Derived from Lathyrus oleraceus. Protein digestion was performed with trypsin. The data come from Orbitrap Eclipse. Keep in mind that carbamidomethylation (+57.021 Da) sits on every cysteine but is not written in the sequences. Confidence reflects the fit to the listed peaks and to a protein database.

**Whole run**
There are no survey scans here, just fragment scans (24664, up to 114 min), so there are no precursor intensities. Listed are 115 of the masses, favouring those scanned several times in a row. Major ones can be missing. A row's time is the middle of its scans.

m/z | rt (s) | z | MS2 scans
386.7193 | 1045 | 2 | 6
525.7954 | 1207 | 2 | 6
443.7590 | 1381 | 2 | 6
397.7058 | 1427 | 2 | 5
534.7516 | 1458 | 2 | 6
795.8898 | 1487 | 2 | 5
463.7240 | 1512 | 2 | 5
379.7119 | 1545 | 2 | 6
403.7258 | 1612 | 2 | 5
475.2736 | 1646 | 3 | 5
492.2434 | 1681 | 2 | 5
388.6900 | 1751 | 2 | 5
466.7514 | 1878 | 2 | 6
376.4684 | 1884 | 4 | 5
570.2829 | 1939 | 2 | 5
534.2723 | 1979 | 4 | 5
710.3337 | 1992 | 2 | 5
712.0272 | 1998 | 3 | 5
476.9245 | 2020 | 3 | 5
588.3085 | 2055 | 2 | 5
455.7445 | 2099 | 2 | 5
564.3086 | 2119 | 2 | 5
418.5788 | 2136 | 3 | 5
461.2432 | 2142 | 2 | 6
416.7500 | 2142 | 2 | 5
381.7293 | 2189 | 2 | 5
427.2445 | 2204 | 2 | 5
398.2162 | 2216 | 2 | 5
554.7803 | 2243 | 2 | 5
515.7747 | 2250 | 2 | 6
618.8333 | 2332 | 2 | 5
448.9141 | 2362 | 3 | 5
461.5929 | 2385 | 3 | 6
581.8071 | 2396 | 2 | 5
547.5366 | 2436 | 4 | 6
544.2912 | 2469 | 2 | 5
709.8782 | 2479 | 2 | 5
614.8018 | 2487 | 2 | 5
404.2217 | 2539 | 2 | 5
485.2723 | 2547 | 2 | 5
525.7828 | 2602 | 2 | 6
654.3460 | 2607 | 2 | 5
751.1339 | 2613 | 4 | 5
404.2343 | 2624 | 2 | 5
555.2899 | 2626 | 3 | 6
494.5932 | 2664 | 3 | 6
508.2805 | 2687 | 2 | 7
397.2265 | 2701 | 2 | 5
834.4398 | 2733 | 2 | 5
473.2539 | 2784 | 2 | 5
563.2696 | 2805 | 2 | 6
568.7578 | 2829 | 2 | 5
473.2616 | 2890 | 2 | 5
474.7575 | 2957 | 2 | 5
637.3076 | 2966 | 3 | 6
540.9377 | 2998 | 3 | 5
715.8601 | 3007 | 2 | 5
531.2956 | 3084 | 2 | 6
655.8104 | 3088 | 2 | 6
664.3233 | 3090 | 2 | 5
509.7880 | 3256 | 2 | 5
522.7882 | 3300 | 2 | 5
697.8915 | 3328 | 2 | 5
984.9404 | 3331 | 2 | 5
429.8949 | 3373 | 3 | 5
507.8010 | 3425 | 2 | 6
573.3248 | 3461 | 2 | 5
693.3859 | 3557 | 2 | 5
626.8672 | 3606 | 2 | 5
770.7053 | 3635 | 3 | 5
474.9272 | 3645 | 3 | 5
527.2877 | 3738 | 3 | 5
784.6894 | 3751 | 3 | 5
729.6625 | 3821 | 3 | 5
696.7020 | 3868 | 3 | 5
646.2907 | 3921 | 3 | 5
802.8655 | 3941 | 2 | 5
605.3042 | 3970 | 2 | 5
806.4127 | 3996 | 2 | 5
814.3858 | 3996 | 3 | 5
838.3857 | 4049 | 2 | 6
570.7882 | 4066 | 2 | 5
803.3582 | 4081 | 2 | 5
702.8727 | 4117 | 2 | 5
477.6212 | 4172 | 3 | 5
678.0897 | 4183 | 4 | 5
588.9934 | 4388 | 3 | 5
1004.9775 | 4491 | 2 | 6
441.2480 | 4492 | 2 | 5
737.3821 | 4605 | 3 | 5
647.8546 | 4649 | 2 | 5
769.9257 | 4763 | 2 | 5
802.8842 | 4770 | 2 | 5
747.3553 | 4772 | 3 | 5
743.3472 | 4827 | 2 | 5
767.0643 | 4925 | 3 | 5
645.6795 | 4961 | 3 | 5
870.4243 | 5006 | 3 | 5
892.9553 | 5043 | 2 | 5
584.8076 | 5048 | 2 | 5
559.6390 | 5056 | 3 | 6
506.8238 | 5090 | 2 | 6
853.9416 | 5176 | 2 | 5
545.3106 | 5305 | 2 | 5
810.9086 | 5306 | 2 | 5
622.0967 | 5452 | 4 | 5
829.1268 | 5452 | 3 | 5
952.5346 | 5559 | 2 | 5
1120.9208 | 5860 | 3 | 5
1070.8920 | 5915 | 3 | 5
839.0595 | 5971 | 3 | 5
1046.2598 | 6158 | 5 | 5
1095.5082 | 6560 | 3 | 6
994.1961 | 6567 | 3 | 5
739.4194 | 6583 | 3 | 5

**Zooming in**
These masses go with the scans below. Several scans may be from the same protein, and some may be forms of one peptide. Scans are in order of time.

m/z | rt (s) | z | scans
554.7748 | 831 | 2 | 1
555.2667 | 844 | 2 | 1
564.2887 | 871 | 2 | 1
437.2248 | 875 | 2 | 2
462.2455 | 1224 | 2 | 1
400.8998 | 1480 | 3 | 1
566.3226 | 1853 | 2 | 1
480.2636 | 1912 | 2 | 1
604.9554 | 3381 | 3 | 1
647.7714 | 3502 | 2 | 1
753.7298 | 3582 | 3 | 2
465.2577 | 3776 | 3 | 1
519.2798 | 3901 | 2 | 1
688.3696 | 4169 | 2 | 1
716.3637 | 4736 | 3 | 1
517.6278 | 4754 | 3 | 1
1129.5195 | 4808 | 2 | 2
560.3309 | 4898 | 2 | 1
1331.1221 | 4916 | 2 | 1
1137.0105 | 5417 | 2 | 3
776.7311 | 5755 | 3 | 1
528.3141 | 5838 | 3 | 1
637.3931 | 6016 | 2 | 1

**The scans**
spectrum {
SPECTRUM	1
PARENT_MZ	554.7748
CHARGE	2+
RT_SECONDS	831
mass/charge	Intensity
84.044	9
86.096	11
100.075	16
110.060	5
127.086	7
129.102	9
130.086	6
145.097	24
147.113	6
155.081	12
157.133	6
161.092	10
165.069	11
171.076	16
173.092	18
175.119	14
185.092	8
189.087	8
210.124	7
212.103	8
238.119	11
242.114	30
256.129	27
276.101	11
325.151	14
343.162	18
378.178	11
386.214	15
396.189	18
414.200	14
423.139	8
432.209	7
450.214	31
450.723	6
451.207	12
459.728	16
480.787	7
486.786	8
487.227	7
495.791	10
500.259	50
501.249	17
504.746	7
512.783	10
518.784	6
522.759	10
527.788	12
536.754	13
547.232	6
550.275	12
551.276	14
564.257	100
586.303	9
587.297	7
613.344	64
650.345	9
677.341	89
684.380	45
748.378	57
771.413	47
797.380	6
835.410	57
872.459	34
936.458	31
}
Peaks accounted for:
* 175.119 = y1 +R
* 450.214 = y4 +GM(ox)A
* 564.257 = y5 +N
* 677.341 = y6 +I
* 748.378 = y7 +A
* 835.410 = y8 +S
* 936.458 = y9 +T
* 173.092 = b2 +AT
* 432.209 = b5 +TSA
* 386.214 = y4-CH4SO
* 500.259 = y5-CH4SO
* 547.232 = y5-NH3
* 613.344 = y6-CH4SO
* 684.380 = y7-CH4SO
* 771.413 = y8-CH4SO
* 872.459 = y9-CH4SO
* 459.728 = y9-H2O^2
* 155.081 = b2-H2O
* 256.129 = b3-H2O
* 343.162 = b4-H2O
* 414.200 = b5-H2O
* 145.097 = a2
* 161.092 = int. TS-CO
* 171.076 = int. TS-H2O
* 189.087 = int. TS
* 276.101 = int. GM(ox)A
* 86.096 = Imm-L/I
Proposed peptide: ATTSAINGM(ox)AR 0.99
From: Uncharacterized protein (KIW84_015818, A0A9D5H117)

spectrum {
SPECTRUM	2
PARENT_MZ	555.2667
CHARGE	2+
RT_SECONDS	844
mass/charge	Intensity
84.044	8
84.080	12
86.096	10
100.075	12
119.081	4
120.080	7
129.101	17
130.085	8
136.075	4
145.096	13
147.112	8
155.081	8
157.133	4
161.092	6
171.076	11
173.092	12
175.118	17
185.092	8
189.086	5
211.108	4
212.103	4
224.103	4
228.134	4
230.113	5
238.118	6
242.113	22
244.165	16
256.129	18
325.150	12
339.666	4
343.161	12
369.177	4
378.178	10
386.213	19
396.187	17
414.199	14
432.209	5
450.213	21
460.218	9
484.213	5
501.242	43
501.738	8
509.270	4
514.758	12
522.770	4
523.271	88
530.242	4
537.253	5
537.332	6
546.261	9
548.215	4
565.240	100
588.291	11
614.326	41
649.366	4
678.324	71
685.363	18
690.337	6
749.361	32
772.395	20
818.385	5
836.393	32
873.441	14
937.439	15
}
Against scan 1, the neutral mass is about 0.98 Da heavier. Shared peaks include that scan's b2, b5, y1 and y4. Shifted by that mass: scan 1's y5 to 565.240, y6 to 678.324, y7 to 749.361, y8 to 836.393, y9 to 937.439.
Peaks accounted for:
* 175.118 = y1 +R
* 450.213 = y4 +GM(ox)A
* 565.240 = y5 +N(deam)
* 678.324 = y6 +I
* 339.666 = y6^2
* 749.361 = y7 +A
* 836.393 = y8 +S
* 937.439 = y9 +T
* 173.092 = b2 +AT
* 432.209 = b5 +TSA
* 386.213 = y4-CH4SO
* 501.242 = y5-CH4SO
* 548.215 = y5-NH3
* 614.326 = y6-CH4SO
* 685.363 = y7-CH4SO
* 772.395 = y8-CH4SO
* 818.385 = y8-H2O
* 873.441 = y9-CH4SO
* 460.218 = y9-H2O^2
* 155.081 = b2-H2O
* 256.129 = b3-H2O
* 343.161 = b4-H2O
* 414.199 = b5-H2O
* 145.096 = a2
* 546.261 = p-H2O^2
* 161.092 = int. TS-CO
* 171.076 = int. TS-H2O
* 189.086 = int. TS
* 86.096 = Imm-L/I
Proposed peptide: ATTSAIN(deam)GM(ox)AR 0.99
From: Uncharacterized protein (KIW84_015818, A0A9D5H117)

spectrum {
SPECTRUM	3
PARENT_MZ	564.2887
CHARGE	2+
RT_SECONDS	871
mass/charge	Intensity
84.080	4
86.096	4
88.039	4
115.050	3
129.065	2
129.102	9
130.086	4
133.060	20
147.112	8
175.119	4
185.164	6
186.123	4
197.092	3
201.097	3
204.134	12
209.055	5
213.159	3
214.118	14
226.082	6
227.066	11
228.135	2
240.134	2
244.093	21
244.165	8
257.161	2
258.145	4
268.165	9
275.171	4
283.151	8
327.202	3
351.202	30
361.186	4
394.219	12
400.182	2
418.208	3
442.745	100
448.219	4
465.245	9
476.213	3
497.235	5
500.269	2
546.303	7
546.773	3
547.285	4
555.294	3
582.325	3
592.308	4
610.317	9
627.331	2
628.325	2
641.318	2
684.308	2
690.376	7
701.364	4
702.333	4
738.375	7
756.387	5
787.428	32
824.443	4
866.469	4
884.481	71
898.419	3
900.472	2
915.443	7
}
Peaks accounted for:
* 147.112 = y1 +K
* 275.171 = y2 +Q
* 690.376 = y6
* 787.428 = y7 +P
* 394.219 = y7^2
* 884.481 = y8 +P
* 442.745 = y8^2
* 244.093 = b2 +DQ
* 129.102 = y1-H2O
* 130.086 = y1-NH3
* 257.161 = y2-H2O
* 258.145 = y2-NH3
* 866.469 = y8-H2O
* 226.082 = b2-H2O
* 227.066 = b2-NH3
* 88.039 = a1
* 400.182 = int. PSNT
* 497.235 = int. PPSNT
* 610.317 = int. PPSNTI
* 84.080 = Imm-K-NH3
* 86.096 = Imm-L/I
Proposed peptide: DQPPSNTIQK 0.99
From: Uncharacterized protein (KIW84_015818, A0A9D5H117)

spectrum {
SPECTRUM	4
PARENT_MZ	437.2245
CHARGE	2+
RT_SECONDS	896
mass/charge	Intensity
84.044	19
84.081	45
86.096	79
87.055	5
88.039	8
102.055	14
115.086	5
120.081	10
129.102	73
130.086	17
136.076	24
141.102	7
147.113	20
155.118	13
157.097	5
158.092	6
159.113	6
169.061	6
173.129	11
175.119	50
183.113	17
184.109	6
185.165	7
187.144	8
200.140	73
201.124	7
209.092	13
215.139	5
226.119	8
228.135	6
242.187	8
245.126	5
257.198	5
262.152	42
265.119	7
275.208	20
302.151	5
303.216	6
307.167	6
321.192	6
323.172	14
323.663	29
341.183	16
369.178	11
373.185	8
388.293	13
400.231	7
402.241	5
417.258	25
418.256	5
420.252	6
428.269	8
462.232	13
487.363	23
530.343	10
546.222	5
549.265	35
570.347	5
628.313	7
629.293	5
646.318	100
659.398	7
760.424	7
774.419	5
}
Peaks accounted for:
* 175.119 = y1 +R
* 262.152 = y2 +S
* 462.232 = y4 +AE
* 549.265 = y5 +S
* 646.318 = y6 +P
* 323.663 = y6^2
* 228.135 = b2 +NL
* 158.092 = y1-NH3
* 245.126 = y2-NH3
* 373.185 = y3-H2O
* 628.313 = y6-H2O
* 629.293 = y6-NH3
* 87.055 = a1
* 200.140 = a2
* 84.044 = Imm-E-H2O
* 86.096 = Imm-L/I
* 102.055 = Imm-E
Proposed peptide: NLPSAESR 0.99
From: Uncharacterized protein (KIW84_025487, A0A9D5BD83)

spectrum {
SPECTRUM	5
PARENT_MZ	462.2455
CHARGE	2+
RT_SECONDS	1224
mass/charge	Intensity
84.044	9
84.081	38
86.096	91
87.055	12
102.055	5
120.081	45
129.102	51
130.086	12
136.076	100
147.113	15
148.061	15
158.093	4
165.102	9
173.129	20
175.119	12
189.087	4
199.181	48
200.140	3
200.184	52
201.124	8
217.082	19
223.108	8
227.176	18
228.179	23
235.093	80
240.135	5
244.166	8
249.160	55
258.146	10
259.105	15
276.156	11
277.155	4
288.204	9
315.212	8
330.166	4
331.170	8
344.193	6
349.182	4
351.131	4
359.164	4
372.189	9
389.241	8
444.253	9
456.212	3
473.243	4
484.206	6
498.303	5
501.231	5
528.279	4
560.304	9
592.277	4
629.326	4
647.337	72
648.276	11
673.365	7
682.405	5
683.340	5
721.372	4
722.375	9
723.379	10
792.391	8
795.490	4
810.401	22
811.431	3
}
Peaks accounted for:
* 147.113 = y1 +K
* 276.156 = y2 +E
* 389.241 = y3 +L
* 560.304 = y5 +GN
* 647.337 = y6 +S
* 810.401 = y7 +Y
* 277.155 = b2 +LY
* 129.102 = y1-H2O
* 130.086 = y1-NH3
* 258.146 = y2-H2O
* 629.326 = y6-H2O
* 792.391 = y7-H2O
* 249.160 = a2
* 259.105 = int. SGN
* 372.189 = int. SGNL
* 84.044 = Imm-E-H2O
* 84.081 = Imm-K-NH3
* 86.096 = Imm-L/I
* 87.055 = Imm-N
* 102.055 = Imm-E
* 136.076 = Imm-Y
Proposed peptide: LYSGNLEK 0.99
From: allene-oxide cyclase (KIW84_022864, A0A9D4YFX7)

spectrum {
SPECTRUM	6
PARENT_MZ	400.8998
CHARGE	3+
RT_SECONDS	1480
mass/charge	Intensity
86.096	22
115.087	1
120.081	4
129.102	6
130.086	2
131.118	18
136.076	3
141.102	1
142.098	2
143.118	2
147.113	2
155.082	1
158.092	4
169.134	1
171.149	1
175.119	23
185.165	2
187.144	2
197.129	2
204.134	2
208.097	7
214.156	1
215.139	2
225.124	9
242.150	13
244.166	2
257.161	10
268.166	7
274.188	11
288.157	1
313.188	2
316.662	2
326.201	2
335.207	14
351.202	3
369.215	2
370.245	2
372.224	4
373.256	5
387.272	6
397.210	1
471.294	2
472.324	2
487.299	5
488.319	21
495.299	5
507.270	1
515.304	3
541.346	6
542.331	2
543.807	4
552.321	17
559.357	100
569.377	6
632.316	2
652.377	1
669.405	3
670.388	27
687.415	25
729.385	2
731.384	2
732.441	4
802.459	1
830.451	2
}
Peaks accounted for:
* 175.119 = y1 +R
* 274.188 = y2 +V
* 373.256 = y3 +V
* 472.324 = y4 +V
* 569.377 = y5 +P
* 732.441 = y6 +Y
* 495.299 = y8^2 +TR
* 552.321 = y9^2 +N
* 632.316 = b5
* 316.662 = b5^2
* 158.092 = y1-NH3
* 257.161 = y2-NH3
* 543.807 = y9-NH3^2
* 136.076 = Imm-Y
Proposed peptide: PNTRYPVVVR 0.99
From: Uncharacterized protein (KIW84_061780, A0A9D4W584)

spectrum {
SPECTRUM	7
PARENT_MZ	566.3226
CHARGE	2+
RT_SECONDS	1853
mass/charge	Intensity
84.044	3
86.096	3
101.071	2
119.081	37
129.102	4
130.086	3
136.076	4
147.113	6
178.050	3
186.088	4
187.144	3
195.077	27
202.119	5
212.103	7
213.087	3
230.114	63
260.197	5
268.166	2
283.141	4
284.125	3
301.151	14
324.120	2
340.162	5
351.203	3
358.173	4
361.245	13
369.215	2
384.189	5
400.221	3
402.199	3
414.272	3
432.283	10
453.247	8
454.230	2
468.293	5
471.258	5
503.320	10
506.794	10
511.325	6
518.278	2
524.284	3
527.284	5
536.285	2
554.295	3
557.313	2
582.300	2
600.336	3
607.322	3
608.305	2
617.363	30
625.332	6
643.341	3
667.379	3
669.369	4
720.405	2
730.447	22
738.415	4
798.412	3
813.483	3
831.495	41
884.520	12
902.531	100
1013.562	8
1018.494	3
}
Peaks accounted for:
* 147.113 = y1 +K
* 260.197 = y2 +L
* 361.245 = y3 +T
* 432.283 = y4 +A
* 503.320 = y5 +A
* 617.363 = y6 +N
* 730.447 = y7 +I
* 831.495 = y8 +T
* 902.531 = y9 +A
* 230.114 = b2 +TQ
* 301.151 = b3 +A
* 402.199 = b4 +T
* 129.102 = y1-H2O
* 130.086 = y1-NH3
* 414.272 = y4-H2O
* 600.336 = y6-NH3
* 813.483 = y8-H2O
* 884.520 = y9-H2O
* 1013.562 = y10-NH3
* 506.794 = y10-H2O^2
* 212.103 = b2-H2O
* 213.087 = b2-NH3
* 283.141 = b3-H2O
* 284.125 = b3-NH3
* 384.189 = b4-H2O
* 202.119 = a2
* 557.313 = p-H2O^2
* 186.088 = int. NA
* 358.173 = int. NAAT
* 400.221 = int. ATIN
* 84.044 = Imm-Q-NH3
* 86.096 = Imm-L/I
* 101.071 = Imm-Q
Proposed peptide: TQATINAATLK 0.99
From: Uncharacterized protein (KIW84_015818, A0A9D5H117)
Likely co-fragmented peptide: LGYESNPPVR (2+), giving y4 468.293, y6 669.369, y7 798.412, y9 1018.494

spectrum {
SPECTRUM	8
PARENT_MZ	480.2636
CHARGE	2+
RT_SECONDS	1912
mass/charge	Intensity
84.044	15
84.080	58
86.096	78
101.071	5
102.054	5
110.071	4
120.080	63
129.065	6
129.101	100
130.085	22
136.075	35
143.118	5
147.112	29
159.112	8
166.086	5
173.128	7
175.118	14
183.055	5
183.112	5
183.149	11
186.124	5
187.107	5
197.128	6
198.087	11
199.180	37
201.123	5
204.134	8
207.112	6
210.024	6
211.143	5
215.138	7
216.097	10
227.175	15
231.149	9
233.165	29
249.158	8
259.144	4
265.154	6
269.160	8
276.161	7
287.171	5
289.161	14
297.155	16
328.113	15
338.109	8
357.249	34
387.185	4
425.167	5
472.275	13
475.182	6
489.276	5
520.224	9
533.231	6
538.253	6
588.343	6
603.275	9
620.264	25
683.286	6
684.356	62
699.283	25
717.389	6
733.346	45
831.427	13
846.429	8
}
Peaks accounted for:
* 147.112 = y1 +K
* 357.249 = y3 +PI
* 472.275 = y4 +D
* 684.356 = y6 +PD
* 831.427 = y7 +F
* 603.275 = b5
* 129.101 = y1-H2O
* 130.085 = y1-NH3
* 259.144 = b2-NH3
* 328.113 = int. PDD
* 425.167 = int. PDDP
* 475.182 = int. FPDD
* 538.253 = int. PDDPI
* 84.080 = Imm-K-NH3
* 86.096 = Imm-L/I
* 120.080 = Imm-F
Proposed peptide: KFPDDPIK 0.98
From: Uncharacterized protein (KIW84_015818, A0A9D5H117)

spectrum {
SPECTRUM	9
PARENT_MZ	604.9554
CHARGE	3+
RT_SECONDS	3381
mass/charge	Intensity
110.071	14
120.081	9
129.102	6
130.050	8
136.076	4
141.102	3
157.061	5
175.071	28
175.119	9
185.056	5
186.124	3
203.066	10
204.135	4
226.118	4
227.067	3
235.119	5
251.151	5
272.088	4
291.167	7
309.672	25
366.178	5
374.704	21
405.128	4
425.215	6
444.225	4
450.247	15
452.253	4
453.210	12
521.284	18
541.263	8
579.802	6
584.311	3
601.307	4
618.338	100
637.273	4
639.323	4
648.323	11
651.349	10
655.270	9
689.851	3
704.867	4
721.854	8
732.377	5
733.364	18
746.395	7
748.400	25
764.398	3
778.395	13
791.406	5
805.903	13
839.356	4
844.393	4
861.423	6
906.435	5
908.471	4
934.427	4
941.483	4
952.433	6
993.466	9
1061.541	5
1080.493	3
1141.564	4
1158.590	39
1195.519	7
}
Peaks accounted for:
* 175.119 = y1 +R
* 450.247 = y3 +FQ
* 521.284 = y4 +A
* 618.338 = y5 +P
* 309.672 = y5^2
* 733.364 = y6 +D
* 861.423 = y7 +Q
* 1061.541 = y9 +SL
* 1158.590 = y10 +P
* 579.802 = y10^2
* 648.323 = y11^2 +H
* 704.867 = y12^2 +I
* 805.903 = y14^2 +SD
* 203.066 = b2 +DS
* 405.128 = b4 +SD
* 655.270 = b6 +IH
* 839.356 = b8 +PS
* 952.433 = b9 +L
* 1080.493 = b10 +Q
* 1195.519 = b11 +D
* 601.307 = y5-NH3
* 844.393 = y7-NH3
* 1141.564 = y10-NH3
* 639.323 = y11-H2O^2
* 185.056 = b2-H2O
* 272.088 = b3-H2O
* 934.427 = b9-H2O
* 175.071 = a2
* 235.119 = int. HP
* 251.151 = int. IH
* 366.178 = int. DIH
* 444.225 = int. PAFQ
* 453.210 = int. SDIH
* 541.263 = int. PSLQD
* 110.071 = Imm-H
* 120.081 = Imm-F
Proposed peptide: DSSDIHPSLQDPAFQR 0.99
From: Uncharacterized protein (KIW84_015818, A0A9D5H117)

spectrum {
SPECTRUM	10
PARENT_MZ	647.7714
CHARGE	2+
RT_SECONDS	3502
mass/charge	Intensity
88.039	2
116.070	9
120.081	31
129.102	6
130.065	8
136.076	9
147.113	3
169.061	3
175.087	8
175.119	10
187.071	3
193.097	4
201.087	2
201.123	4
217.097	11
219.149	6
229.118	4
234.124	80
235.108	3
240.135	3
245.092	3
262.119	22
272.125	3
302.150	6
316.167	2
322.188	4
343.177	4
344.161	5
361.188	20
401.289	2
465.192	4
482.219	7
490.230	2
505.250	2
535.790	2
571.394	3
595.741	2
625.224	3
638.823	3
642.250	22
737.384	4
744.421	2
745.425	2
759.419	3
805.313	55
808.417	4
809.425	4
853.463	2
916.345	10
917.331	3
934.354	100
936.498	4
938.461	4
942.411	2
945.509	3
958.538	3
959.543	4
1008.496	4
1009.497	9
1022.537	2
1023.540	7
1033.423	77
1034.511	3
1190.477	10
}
Peaks accounted for:
* 175.119 = y1 +R
* 322.188 = y2 +F
* 482.219 = y3 +C
* 642.250 = y4 +C
* 805.313 = y5 +Y
* 934.354 = y6 +E
* 1033.423 = y7 +V
* 262.119 = b2 +NF
* 361.188 = b3 +V
* 490.230 = b4 +E
* 465.192 = y3-NH3
* 625.224 = y4-NH3
* 916.345 = y6-H2O
* 917.331 = y6-NH3
* 245.092 = b2-NH3
* 343.177 = b3-H2O
* 344.161 = b3-NH3
* 234.124 = a2
* 201.123 = int. VE-CO
* 229.118 = int. VE
* 120.081 = Imm-F
* 136.076 = Imm-Y
Proposed peptide: NFVEYCCFR 0.99
From: Uncharacterized protein (KIW84_015818, A0A9D5H117)

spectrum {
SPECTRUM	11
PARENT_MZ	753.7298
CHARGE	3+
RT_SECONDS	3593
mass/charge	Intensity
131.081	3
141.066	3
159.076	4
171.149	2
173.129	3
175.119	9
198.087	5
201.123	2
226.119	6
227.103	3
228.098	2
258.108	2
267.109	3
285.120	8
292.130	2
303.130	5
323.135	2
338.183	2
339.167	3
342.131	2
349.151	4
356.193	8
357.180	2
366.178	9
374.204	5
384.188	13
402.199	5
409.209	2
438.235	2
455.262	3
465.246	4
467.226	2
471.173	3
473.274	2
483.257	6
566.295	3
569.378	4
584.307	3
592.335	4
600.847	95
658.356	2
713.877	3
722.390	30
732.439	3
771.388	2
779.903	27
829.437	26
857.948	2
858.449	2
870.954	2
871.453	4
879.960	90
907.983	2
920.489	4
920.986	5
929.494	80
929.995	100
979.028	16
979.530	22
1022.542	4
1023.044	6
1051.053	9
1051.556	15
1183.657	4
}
Against scan 6, the neutral mass is about 1058.49 Da heavier. Shared peaks include that scan's y1, y5 and y6.
Peaks accounted for:
* 175.119 = y1 +R
* 569.378 = y5
* 732.439 = y6 +Y
* 600.847 = y10^2
* 658.356 = y11^2 +D
* 722.390 = y12^2 +Q
* 779.903 = y13^2 +D
* 829.437 = y14^2 +V
* 879.960 = y15^2 +T
* 929.494 = y16^2 +V
* 979.028 = y17^2 +V
* 1022.542 = y18^2 +S
* 1051.053 = y19^2 +G
* 159.076 = b2 +GT
* 303.130 = b4 +GS
* 402.199 = b5 +V
* 1183.657 = y10-NH3
* 592.335 = y10-NH3^2
* 713.877 = y12-NH3^2
* 771.388 = y13-NH3^2
* 870.954 = y15-H2O^2
* 871.453 = y15-NH3^2
* 920.489 = y16-H2O^2
* 920.986 = y16-NH3^2
* 141.066 = b2-H2O
* 198.087 = b3-H2O
* 285.120 = b4-H2O
* 384.188 = b5-H2O
* 483.257 = b6-H2O
* 584.307 = b7-H2O
* 131.081 = a2
* 374.204 = a5
* 173.129 = int. VT-CO
* 201.123 = int. VT
* 929.995 = y16^2 iso1
* 979.530 = y17^2 iso1
* 1023.044 = y18^2 iso1
* 1051.556 = y19^2 iso1
Proposed peptide: GTGSVVTVDQDPNTRYPVVVR 0.99
From: Uncharacterized protein (KIW84_061780, A0A9D4W584)

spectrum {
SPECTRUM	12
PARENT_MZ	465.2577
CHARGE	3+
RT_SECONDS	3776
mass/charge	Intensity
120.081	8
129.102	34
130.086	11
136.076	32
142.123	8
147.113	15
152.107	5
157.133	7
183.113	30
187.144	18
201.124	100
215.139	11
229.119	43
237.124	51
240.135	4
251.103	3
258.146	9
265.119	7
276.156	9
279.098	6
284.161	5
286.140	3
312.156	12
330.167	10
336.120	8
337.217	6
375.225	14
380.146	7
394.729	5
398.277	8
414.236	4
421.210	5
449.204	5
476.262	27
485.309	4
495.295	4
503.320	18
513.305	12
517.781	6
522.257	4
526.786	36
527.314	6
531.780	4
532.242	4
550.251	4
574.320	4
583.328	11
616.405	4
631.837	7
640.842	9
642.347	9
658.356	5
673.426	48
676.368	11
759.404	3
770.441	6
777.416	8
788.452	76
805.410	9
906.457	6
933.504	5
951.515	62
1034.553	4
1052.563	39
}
Peaks accounted for:
* 147.113 = y1 +K
* 276.156 = y2 +E
* 375.225 = y3 +V
* 503.320 = y4 +K
* 616.405 = y5 +L
* 673.426 = y6 +G
* 337.217 = y6^2
* 788.452 = y7 +D
* 394.729 = y7^2
* 951.515 = y8 +Y
* 476.262 = y8^2
* 1052.563 = y9 +T
* 526.786 = y9^2
* 583.328 = y10^2 +L
* 640.842 = y11^2 +D
* 229.119 = b2 +LD
* 129.102 = y1-H2O
* 130.086 = y1-NH3
* 258.146 = y2-H2O
* 485.309 = y4-H2O
* 770.441 = y7-H2O
* 933.504 = y8-H2O
* 1034.553 = y9-H2O
* 517.781 = y9-H2O^2
* 574.320 = y10-H2O^2
* 631.837 = y11-H2O^2
* 201.124 = a2
* 187.144 = int. LT-CO
* 215.139 = int. LT
* 237.124 = int. TY-CO
* 251.103 = int. YD-CO
* 265.119 = int. TY
* 279.098 = int. YD
* 286.140 = int. DGL
* 312.156 = int. DLT-H2O
* 330.167 = int. DLT
* 336.120 = int. YDG
* 380.146 = int. TYD
* 398.277 = int. GLKV
* 414.236 = int. DGLK
* 449.204 = int. YDGL
* 136.076 = Imm-Y
Proposed peptide: LDLTYDGLKVEK 0.99
From: Uncharacterized protein (KIW84_015818, A0A9D5H117)

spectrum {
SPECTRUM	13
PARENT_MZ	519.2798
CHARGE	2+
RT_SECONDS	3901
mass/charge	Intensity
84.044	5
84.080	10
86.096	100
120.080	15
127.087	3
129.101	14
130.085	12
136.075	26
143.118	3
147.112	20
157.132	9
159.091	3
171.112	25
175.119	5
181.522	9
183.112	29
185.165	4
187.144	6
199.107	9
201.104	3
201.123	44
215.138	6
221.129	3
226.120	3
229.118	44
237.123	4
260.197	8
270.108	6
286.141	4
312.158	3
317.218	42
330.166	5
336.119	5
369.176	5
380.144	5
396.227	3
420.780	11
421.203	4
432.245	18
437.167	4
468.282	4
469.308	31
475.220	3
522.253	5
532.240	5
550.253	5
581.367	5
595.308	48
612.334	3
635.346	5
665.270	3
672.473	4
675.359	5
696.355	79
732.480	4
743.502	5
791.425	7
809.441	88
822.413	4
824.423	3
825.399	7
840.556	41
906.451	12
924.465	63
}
Relative to scan 12, the neutral mass is about 356.21 Da lighter. Recurring here: that scan's b2 and y1. Shifted by that mass: scan 12's y5 to 260.197 (y2 here), y6 to 317.218 (y3 here), y7 to 432.245 (y4 here), y8 to 595.308 (y5 here), y9 to 696.355 (y6 here).
Peaks accounted for:
* 147.112 = y1 +K
* 260.197 = y2 +L
* 317.218 = y3 +G
* 432.245 = y4 +D
* 595.308 = y5 +Y
* 696.355 = y6 +T
* 809.441 = y7 +L
* 924.465 = y8 +D
* 229.118 = b2 +LD
* 129.101 = y1-H2O
* 130.085 = y1-NH3
* 791.425 = y7-H2O
* 906.451 = y8-H2O
* 201.123 = a2
* 143.118 = int. GL-CO
* 171.112 = int. GL
* 187.144 = int. LT-CO
* 215.138 = int. LT
* 286.141 = int. DGL
* 330.166 = int. DLT
* 336.119 = int. YDG
* 380.144 = int. TYD
* 437.167 = int. TYDG
* 84.080 = Imm-K-NH3
* 86.096 = Imm-L/I
* 136.075 = Imm-Y
Proposed peptide: LDLTYDGLK 0.99
From: Uncharacterized protein (KIW84_015818, A0A9D5H117)

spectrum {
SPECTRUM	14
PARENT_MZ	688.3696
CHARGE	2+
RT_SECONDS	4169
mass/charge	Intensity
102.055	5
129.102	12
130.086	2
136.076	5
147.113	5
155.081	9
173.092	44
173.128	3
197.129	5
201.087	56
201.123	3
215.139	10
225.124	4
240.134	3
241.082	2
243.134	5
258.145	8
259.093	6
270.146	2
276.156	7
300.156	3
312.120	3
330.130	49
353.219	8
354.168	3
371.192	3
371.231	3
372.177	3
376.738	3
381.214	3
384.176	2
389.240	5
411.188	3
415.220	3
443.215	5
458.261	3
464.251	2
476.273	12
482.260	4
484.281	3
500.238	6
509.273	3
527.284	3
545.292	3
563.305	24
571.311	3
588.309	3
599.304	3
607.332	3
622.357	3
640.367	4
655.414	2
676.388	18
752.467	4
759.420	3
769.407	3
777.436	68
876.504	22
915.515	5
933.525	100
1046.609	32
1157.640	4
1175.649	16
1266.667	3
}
Peaks accounted for:
* 147.113 = y1 +K
* 276.156 = y2 +E
* 389.240 = y3 +I
* 476.273 = y4 +S
* 563.305 = y5 +S
* 676.388 = y6 +L
* 777.436 = y7 +T
* 876.504 = y8 +V
* 933.525 = y9 +G
* 1046.609 = y10 +L
* 1175.649 = y11 +E
* 201.087 = b2 +AE
* 330.130 = b3 +E
* 443.215 = b4 +L
* 500.238 = b5 +G
* 599.304 = b6 +V
* 129.102 = y1-H2O
* 130.086 = y1-NH3
* 258.145 = y2-H2O
* 371.231 = y3-H2O
* 458.261 = y4-H2O
* 545.292 = y5-H2O
* 759.420 = y7-H2O
* 915.515 = y9-H2O
* 1157.640 = y11-H2O
* 312.120 = b3-H2O
* 173.092 = a2
* 415.220 = a4
* 571.311 = a6
* 173.128 = int. VT-CO
* 197.129 = int. TL-H2O
* 201.123 = int. VT
* 215.139 = int. TL
* 225.124 = int. EL-H2O
* 241.082 = int. EE-H2O
* 243.134 = int. EL
* 259.093 = int. EE
* 300.156 = int. ELG
* 354.168 = int. EEL-H2O
* 372.177 = int. EEL
* 102.055 = Imm-E
Proposed peptide: AEELGVTLSSIEK 0.99
From: Uncharacterized protein (KIW84_072900, A0A9D4ZXX7)

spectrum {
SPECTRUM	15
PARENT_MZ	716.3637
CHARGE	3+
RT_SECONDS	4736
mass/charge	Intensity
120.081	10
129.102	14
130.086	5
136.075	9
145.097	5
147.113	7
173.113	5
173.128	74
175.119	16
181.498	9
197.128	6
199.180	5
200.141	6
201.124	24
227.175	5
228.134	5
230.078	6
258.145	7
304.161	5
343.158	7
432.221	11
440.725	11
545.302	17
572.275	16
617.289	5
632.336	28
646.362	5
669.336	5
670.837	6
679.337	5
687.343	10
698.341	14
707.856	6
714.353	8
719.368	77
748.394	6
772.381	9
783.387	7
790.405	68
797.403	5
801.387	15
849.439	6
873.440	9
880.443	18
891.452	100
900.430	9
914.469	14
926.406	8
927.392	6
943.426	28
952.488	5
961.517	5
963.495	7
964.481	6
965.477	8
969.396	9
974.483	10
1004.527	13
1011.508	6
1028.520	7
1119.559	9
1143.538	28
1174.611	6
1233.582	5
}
Peaks accounted for:
* 175.119 = y1 +R
* 304.161 = y2 +E
* 432.221 = y3 +Q
* 545.302 = y4 +I
* 632.336 = y5 +S
* 719.368 = y6 +S
* 790.405 = y7 +A
* 891.452 = y8 +T
* 1004.527 = y9 +L
* 1119.559 = y10 +D
* 201.124 = b2 +SL
* 258.145 = b3 +G
* 687.343 = b6 +DKW
* 801.387 = b7 +N
* 914.469 = b8 +L
* 1028.520 = b9 +N
* 1143.538 = b10 +D
* 572.275 = b10^2
* 679.337 = b12^2 +LT
* 873.440 = y8-H2O
* 965.477 = y17-NH3^2
* 669.336 = b6-H2O
* 783.387 = b7-H2O
* 849.439 = b16-H2O^2
* 173.128 = a2
* 200.141 = int. NL-CO
* 228.134 = int. NL
* 230.078 = int. ND
* 343.158 = int. LND
Proposed peptide: SLGDKWNLNDLTASSIQER 0.99
From: Uncharacterized protein (KIW84_015818, A0A9D5H117)

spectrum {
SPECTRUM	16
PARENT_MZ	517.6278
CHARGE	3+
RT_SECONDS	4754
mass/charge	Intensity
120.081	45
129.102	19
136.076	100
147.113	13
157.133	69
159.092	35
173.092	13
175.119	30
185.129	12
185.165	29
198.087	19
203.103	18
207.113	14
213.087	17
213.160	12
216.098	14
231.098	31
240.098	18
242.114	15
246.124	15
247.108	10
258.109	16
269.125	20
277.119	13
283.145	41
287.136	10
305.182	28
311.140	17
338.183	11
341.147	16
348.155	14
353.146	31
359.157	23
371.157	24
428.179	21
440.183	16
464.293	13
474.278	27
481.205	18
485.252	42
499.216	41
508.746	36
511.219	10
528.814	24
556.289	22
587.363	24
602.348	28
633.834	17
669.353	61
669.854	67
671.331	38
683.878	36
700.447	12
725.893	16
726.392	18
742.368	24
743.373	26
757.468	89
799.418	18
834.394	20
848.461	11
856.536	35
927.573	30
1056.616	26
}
Peaks accounted for:
* 175.119 = y1 +R
* 474.278 = y4 +GNK
* 587.363 = y5 +L
* 700.447 = y6 +L
* 757.468 = y7 +G
* 856.536 = y8 +V
* 927.573 = y9 +A
* 464.293 = y9^2
* 1056.616 = y10 +E
* 528.814 = y10^2
* 602.348 = y11^2 +F
* 683.878 = y12^2 +Y
* 185.129 = b2 +AI
* 157.133 = a2
* 348.155 = int. FEA
* 440.183 = int. YFE
* 511.219 = int. YFEA
* 120.081 = Imm-F
* 136.076 = Imm-Y
Proposed peptide: AIYFEAVGLLGNKR 0.99
From: Uncharacterized protein (KIW84_015818, A0A9D5H117)

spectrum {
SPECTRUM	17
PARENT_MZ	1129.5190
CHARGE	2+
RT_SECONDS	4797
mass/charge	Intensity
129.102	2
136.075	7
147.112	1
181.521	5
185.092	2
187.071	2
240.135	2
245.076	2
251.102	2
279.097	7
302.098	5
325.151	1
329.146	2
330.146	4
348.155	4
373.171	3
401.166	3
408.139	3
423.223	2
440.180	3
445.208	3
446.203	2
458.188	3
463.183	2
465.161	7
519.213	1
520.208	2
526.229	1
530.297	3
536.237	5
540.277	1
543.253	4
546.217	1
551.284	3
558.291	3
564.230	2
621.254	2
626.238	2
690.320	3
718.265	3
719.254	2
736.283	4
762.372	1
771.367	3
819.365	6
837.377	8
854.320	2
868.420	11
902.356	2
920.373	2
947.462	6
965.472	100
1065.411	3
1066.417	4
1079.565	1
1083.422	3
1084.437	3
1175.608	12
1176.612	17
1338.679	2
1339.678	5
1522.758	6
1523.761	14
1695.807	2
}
Peaks accounted for:
* 147.112 = y1 +K
* 423.223 = y3 +FE
* 551.284 = y4 +Q
* 771.367 = y6 +GY
* 868.420 = y7 +P
* 965.472 = y8 +P
* 1175.608 = y10 +PI
* 1338.679 = y11 +Y
* 1522.758 = y13 +PS
* 279.097 = b2 +YD
* 408.139 = b3 +E
* 465.161 = b4 +G
* 564.230 = b5 +V
* 621.254 = b6 +G
* 736.283 = b7 +D
* 920.373 = b9 +PS
* 1083.422 = b10 +Y
* 129.102 = y1-H2O
* 947.462 = y8-H2O
* 546.217 = b5-H2O
* 718.265 = b7-H2O
* 902.356 = b9-H2O
* 1065.411 = b10-H2O
* 251.102 = a2
* 536.237 = a5
* 185.092 = int. PS
* 187.071 = int. EG
* 245.076 = int. DE
* 302.098 = int. DEG
* 329.146 = int. GVGD
* 330.146 = int. PSY-H2O
* 348.155 = int. PSY
* 401.166 = int. DEGV
* 445.208 = int. PSYP
* 446.203 = int. PGYQ
* 463.183 = int. DPSY
* 543.253 = int. PPGYQ
* 558.291 = int. PSYPI
* 690.320 = int. PPGYQF
* 136.075 = Imm-Y
* 1066.417 = b10-H2O iso1
* 1176.612 = y10 iso1
Proposed peptide: YDEGVGDPSYPIPPGYQFEK 0.99
From: Rubredoxin-like domain-containing protein (KIW84_051357, A0A9D5ADT6)

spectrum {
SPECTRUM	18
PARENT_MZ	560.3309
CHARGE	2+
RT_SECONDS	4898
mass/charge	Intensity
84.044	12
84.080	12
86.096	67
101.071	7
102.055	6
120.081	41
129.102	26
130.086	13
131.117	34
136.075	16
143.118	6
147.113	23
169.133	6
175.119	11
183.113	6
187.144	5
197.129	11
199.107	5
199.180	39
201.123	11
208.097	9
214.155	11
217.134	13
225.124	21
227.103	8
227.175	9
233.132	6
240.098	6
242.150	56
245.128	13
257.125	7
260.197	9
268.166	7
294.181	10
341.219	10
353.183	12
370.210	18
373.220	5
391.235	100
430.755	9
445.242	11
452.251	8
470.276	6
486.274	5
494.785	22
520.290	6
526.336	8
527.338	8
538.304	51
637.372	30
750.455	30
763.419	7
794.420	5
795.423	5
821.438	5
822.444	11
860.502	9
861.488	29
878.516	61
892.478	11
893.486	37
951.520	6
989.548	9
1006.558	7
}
Peaks accounted for:
* 147.113 = y1 +K
* 294.181 = y2 +F
* 391.235 = y3 +P
* 538.304 = y4 +F
* 637.372 = y5 +V
* 750.455 = y6 +I
* 878.516 = y7 +Q
* 242.150 = b2 +LQ
* 370.210 = b3 +Q
* 129.102 = y1-H2O
* 130.086 = y1-NH3
* 520.290 = y4-H2O
* 861.488 = y7-NH3
* 989.548 = y8-NH3
* 225.124 = b2-NH3
* 353.183 = b3-NH3
* 214.155 = a2
* 217.134 = int. FP-CO
* 245.128 = int. FP
* 257.125 = int. QQ
* 341.219 = int. QIV
* 84.044 = Imm-Q-NH3
* 84.080 = Imm-K-NH3
* 86.096 = Imm-L/I
* 101.071 = Imm-Q
* 120.081 = Imm-F
Proposed peptide: LQQIVFPFK 0.99
From: allene-oxide cyclase (KIW84_022864, A0A9D4YFX7)

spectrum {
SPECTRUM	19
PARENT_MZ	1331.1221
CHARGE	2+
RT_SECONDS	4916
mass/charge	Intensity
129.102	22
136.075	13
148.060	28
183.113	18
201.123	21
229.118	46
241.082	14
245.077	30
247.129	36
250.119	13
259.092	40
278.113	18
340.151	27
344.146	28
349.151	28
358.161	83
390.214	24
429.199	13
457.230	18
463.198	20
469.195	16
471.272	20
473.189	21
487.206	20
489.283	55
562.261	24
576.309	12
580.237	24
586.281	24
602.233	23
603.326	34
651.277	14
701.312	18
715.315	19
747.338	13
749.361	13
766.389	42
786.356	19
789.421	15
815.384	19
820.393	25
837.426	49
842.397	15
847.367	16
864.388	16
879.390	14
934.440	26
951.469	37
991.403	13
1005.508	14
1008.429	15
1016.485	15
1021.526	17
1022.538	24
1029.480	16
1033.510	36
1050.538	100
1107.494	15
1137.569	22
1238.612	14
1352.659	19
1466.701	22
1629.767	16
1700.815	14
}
Peaks accounted for:
* 148.060 = y1 +E
* 247.129 = y2 +V
* 390.214 = b3 +FNK
* 489.283 = b4 +V
* 603.326 = b5 +N
* 766.389 = b6 +Y
* 837.426 = b7 +A
* 951.469 = b8 +N
* 1050.538 = b9 +V
* 1137.569 = b10 +S
* 1238.612 = b11 +T
* 1352.659 = b12 +N
* 1466.701 = b13 +N
* 1629.767 = b14 +Y
* 815.384 = b14^2
* 1700.815 = b15 +A
* 1029.480 = b18^2 +LDE
* 229.118 = y2-H2O
* 358.161 = y3-H2O
* 487.206 = y4-H2O
* 715.315 = y6-H2O
* 471.272 = b4-H2O
* 749.361 = b6-NH3
* 820.393 = b7-NH3
* 934.440 = b8-NH3
* 1033.510 = b9-NH3
* 842.397 = b15-NH3^2
* 1022.538 = a9
* 241.082 = int. EE-H2O
* 245.077 = int. DE
* 250.119 = int. NY-CO
* 259.092 = int. EE
* 278.113 = int. NY
* 344.146 = int. DEV
* 349.151 = int. NYA
* 429.199 = int. ALDE
* 457.230 = int. LDEV
* 473.189 = int. DEVE
* 136.075 = Imm-Y
Proposed peptide: FNKVNYANVSTNNYALDEVEEVE 0.99
From: Uncharacterized protein (KIW84_061780, A0A9D4W584)

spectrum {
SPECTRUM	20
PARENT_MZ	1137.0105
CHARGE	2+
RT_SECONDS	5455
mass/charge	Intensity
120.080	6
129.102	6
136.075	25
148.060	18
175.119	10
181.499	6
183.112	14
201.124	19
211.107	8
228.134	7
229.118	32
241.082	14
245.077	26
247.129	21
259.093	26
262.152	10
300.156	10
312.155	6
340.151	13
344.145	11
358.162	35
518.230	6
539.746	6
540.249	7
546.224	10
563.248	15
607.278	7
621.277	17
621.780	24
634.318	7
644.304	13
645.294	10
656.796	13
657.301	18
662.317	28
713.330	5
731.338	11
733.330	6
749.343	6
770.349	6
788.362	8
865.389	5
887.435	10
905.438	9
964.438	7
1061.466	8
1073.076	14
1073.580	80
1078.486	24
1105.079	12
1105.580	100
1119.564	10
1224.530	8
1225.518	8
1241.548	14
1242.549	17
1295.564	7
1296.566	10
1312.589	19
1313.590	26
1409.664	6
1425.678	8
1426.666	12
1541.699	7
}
Relative to scan 19, this peptide measures about 388.22 Da lighter. Shared peaks include scan 19's y1 and y2. Moved by the same mass: that scan's b8 to 563.248 (b5 here), b9 to 662.317 (b6 here), b10 to 749.343 (b7 here), b12 to 964.438 (b9 here), b13 to 1078.486 (b10 here).
Peaks accounted for:
* 148.060 = y1 +E
* 247.129 = y2 +V
* 733.330 = y6
* 563.248 = b5
* 662.317 = b6 +V
* 749.343 = b7 +S
* 964.438 = b9 +TN
* 1078.486 = b10 +N
* 1241.548 = b11 +Y
* 1312.589 = b12 +A
* 1425.678 = b13 +L
* 229.118 = y2-H2O
* 358.162 = y3-H2O
* 546.224 = b5-NH3
* 644.304 = b6-H2O
* 645.294 = b6-NH3
* 731.338 = b7-H2O
* 1061.466 = b10-NH3
* 1224.530 = b11-NH3
* 1295.564 = b12-NH3
* 634.318 = a6
* 300.156 = int. ALD
* 344.145 = int. DEV
* 136.075 = Imm-Y
* 1242.549 = b11 iso1
* 1296.566 = b12-NH3 iso1
* 1313.590 = b12 iso1
Proposed peptide: VN(deam)YANVSTNNYALDEVEEVE 0.80; else VNYAN(deam)VSTNNYALDEVEEVE 0.15
The fragments leave the site open.
From: Uncharacterized protein (KIW84_061780, A0A9D4W584)

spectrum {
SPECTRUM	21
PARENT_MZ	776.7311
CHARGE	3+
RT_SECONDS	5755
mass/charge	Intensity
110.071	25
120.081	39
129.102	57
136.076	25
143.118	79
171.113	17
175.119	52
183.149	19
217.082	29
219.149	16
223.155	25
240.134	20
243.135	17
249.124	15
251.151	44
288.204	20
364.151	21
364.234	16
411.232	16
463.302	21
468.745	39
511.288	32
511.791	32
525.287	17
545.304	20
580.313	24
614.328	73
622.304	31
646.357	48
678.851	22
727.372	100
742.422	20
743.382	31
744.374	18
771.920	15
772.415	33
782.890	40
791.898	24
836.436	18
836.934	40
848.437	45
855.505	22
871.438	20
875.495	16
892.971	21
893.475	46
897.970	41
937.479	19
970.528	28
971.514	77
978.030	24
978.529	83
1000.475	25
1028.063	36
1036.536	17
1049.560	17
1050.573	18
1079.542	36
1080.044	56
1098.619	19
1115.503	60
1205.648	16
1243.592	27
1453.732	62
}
Peaks accounted for:
* 175.119 = y1 +R
* 288.204 = y2 +I
* 580.313 = y4 +YE
* 743.382 = y5 +Y
* 871.438 = y6 +Q
* 1000.475 = y7 +E
* 1115.503 = y8 +D
* 1243.592 = y9 +K
* 622.304 = y9^2
* 678.851 = y10^2 +L
* 1453.732 = y11 +P
* 727.372 = y11^2
* 791.898 = y12^2 +E
* 848.437 = y13^2 +L
* 897.970 = y14^2 +V
* 971.514 = y15^2 +F
* 1079.542 = y17^2 +SE
* 171.113 = b2 +GL
* 782.890 = y12-H2O^2
* 240.134 = b3-H2O
* 143.118 = a2
* 217.082 = int. SE
* 243.135 = int. LE
* 364.151 = int. SEF
* 120.081 = Imm-F
* 136.076 = Imm-Y
* 1080.044 = y17^2 iso1
Proposed peptide: GLSEFVLEPLKDEQYYEIR 0.99
From: ER membrane protein complex subunit 7 beta-sandwich domain-containing protein (KIW84_051074, A0A9D5AA84)

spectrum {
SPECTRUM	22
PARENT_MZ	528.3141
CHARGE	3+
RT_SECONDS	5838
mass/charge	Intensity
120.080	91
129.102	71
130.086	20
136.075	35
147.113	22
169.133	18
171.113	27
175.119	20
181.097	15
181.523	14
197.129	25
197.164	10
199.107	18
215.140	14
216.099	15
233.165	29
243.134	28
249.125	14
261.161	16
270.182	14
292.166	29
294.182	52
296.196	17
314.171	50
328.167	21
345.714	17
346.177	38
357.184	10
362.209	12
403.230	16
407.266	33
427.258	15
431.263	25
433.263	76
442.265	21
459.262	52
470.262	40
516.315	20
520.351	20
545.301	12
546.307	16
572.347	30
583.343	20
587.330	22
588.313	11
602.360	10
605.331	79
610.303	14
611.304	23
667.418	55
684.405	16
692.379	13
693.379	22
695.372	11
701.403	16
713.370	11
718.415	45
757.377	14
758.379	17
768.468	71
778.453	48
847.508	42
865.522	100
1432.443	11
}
Peaks accounted for:
* 147.113 = y1 +K
* 294.182 = y2 +F
* 407.266 = y3 +I
* 520.351 = y4 +I
* 667.418 = y5 +F
* 768.468 = y6 +T
* 865.522 = y7 +P
* 433.263 = y7^2
* 431.263 = y11^3
* 292.166 = b2 +YK
* 605.331 = b5 +IEA
* 718.415 = b6 +L
* 129.102 = y1-H2O
* 130.086 = y1-NH3
* 847.508 = y7-H2O
* 516.315 = y9-H2O^2
* 171.113 = int. PT-CO
* 181.097 = int. PT-H2O
* 199.107 = int. PT
* 215.140 = int. IE-CO
* 233.165 = int. FI-CO
* 243.134 = int. IE
* 249.125 = int. TF
* 261.161 = int. FI
* 314.171 = int. IEA
* 328.167 = int. PTF-H2O
* 346.177 = int. PTF
* 362.209 = int. TFI
* 427.258 = int. IEAL
* 442.265 = int. KIEA
* 459.262 = int. LPTF
* 572.347 = int. PTFII
* 120.080 = Imm-F
* 136.075 = Imm-Y
Proposed peptide: YKIEALPTFIIFK 0.99
From: Thioredoxin domain-containing protein (KIW84_065177, A0A9D4WDL6)

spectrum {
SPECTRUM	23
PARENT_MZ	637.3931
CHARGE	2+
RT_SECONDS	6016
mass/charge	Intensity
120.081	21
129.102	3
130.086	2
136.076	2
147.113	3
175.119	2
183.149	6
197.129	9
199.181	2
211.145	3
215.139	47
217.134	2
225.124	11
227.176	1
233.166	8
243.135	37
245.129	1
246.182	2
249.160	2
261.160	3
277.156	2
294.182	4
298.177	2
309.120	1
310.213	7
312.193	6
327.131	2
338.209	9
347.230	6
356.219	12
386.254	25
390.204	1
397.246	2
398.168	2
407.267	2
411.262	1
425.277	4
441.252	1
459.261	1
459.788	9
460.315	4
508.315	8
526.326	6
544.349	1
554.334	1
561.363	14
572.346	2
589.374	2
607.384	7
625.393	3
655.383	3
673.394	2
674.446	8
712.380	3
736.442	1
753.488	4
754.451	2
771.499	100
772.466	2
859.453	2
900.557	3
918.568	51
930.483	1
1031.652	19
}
Peaks accounted for:
* 147.113 = y1 +K
* 246.182 = y2 +V
* 347.230 = y3 +T
* 460.315 = y4 +L
* 561.363 = y5 +T
* 674.446 = y6 +I
* 771.499 = y7 +P
* 386.254 = y7^2
* 918.568 = y8 +F
* 459.788 = y8^2
* 1031.652 = y9 +I
* 243.135 = b2 +EL
* 356.219 = b3 +I
* 129.102 = y1-H2O
* 130.086 = y1-NH3
* 753.488 = y7-H2O
* 900.557 = y8-H2O
* 225.124 = b2-H2O
* 338.209 = b3-H2O
* 215.139 = a2
* 183.149 = int. PI-CO
* 199.181 = int. LI-CO
* 211.145 = int. PI
* 217.134 = int. FP-CO
* 227.176 = int. LI
* 233.166 = int. IF-CO
* 245.129 = int. FP
* 261.160 = int. IF
* 294.182 = int. PIT-H2O
* 312.193 = int. PIT
* 425.277 = int. PITL
* 459.261 = int. FPIT
* 526.326 = int. PITLT
* 625.393 = int. PITLTV
* 120.081 = Imm-F
Proposed peptide: ELIFPITLTVK 0.99
From: Uncharacterized protein (KIW84_015818, A0A9D5H117)

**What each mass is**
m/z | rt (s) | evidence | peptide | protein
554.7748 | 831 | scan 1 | ATTSAINGM(ox)AR | Uncharacterized protein (A0A9D5H117)
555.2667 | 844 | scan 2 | ATTSAIN(deam)GM(ox)AR | Uncharacterized protein (A0A9D5H117)
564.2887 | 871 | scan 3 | DQPPSNTIQK | Uncharacterized protein (A0A9D5H117)
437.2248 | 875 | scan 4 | NLPSAESR | Uncharacterized protein (A0A9D5BD83)
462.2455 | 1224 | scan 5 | LYSGNLEK | allene-oxide cyclase (A0A9D4YFX7)
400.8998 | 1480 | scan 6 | PNTRYPVVVR | Uncharacterized protein (A0A9D4W584)
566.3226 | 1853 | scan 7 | TQATINAATLK | Uncharacterized protein (A0A9D5H117)
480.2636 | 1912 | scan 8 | KFPDDPIK | Uncharacterized protein (A0A9D5H117)
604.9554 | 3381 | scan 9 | DSSDIHPSLQDPAFQR | Uncharacterized protein (A0A9D5H117)
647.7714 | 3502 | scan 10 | NFVEYCCFR | Uncharacterized protein (A0A9D5H117)
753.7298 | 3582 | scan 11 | GTGSVVTVDQDPNTRYPVVVR | Uncharacterized protein (A0A9D4W584)
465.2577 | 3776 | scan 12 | LDLTYDGLKVEK | Uncharacterized protein (A0A9D5H117)
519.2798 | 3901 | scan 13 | LDLTYDGLK | Uncharacterized protein (A0A9D5H117)
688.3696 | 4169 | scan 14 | AEELGVTLSSIEK | Uncharacterized protein (A0A9D4ZXX7)
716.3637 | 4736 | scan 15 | SLGDKWNLNDLTASSIQER | Uncharacterized protein (A0A9D5H117)
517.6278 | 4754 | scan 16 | AIYFEAVGLLGNKR | Uncharacterized protein (A0A9D5H117)
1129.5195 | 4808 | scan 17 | YDEGVGDPSYPIPPGYQFEK | Rubredoxin-like domain-containing protein (A0A9D5ADT6)
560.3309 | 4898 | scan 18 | LQQIVFPFK | allene-oxide cyclase (A0A9D4YFX7)
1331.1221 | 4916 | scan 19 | FNKVNYANVSTNNYALDEVEEVE | Uncharacterized protein (A0A9D4W584)
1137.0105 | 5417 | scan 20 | VN(deam)YANVSTNNYALDEVEEVE (site uncertain) | Uncharacterized protein (A0A9D4W584)
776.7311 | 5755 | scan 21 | GLSEFVLEPLKDEQYYEIR | ER membrane protein complex subunit 7 beta-sandwich domain-containing protein (A0A9D5AA84)
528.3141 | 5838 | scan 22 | YKIEALPTFIIFK | Thioredoxin domain-containing protein (A0A9D4WDL6)
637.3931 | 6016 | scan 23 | ELIFPITLTVK | Uncharacterized protein (A0A9D5H117)

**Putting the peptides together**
- Scans 1, 2, 3, 7, 8, 9, 10, 12, 13, 15, 16 and 23: 11 peptides of Uncharacterized protein (KIW84_015818, A0A9D5H117). These scans cover residues 38-56, 154-162, 167-182, 313-326, 330-341, 422-432, 441-448, 569-579, 590-600 and 668-677 of its 810 residues.
- Scans 5 and 18: 2 peptides of allene-oxide cyclase (KIW84_022864, A0A9D4YFX7). These scans cover residues 120-127 and 196-204 of its 252 residues.
- Scans 6, 11, 19 and 20: 4 peptides of Uncharacterized protein (KIW84_061780, A0A9D4W584). These scans cover residues 101-144 of its 144 residues.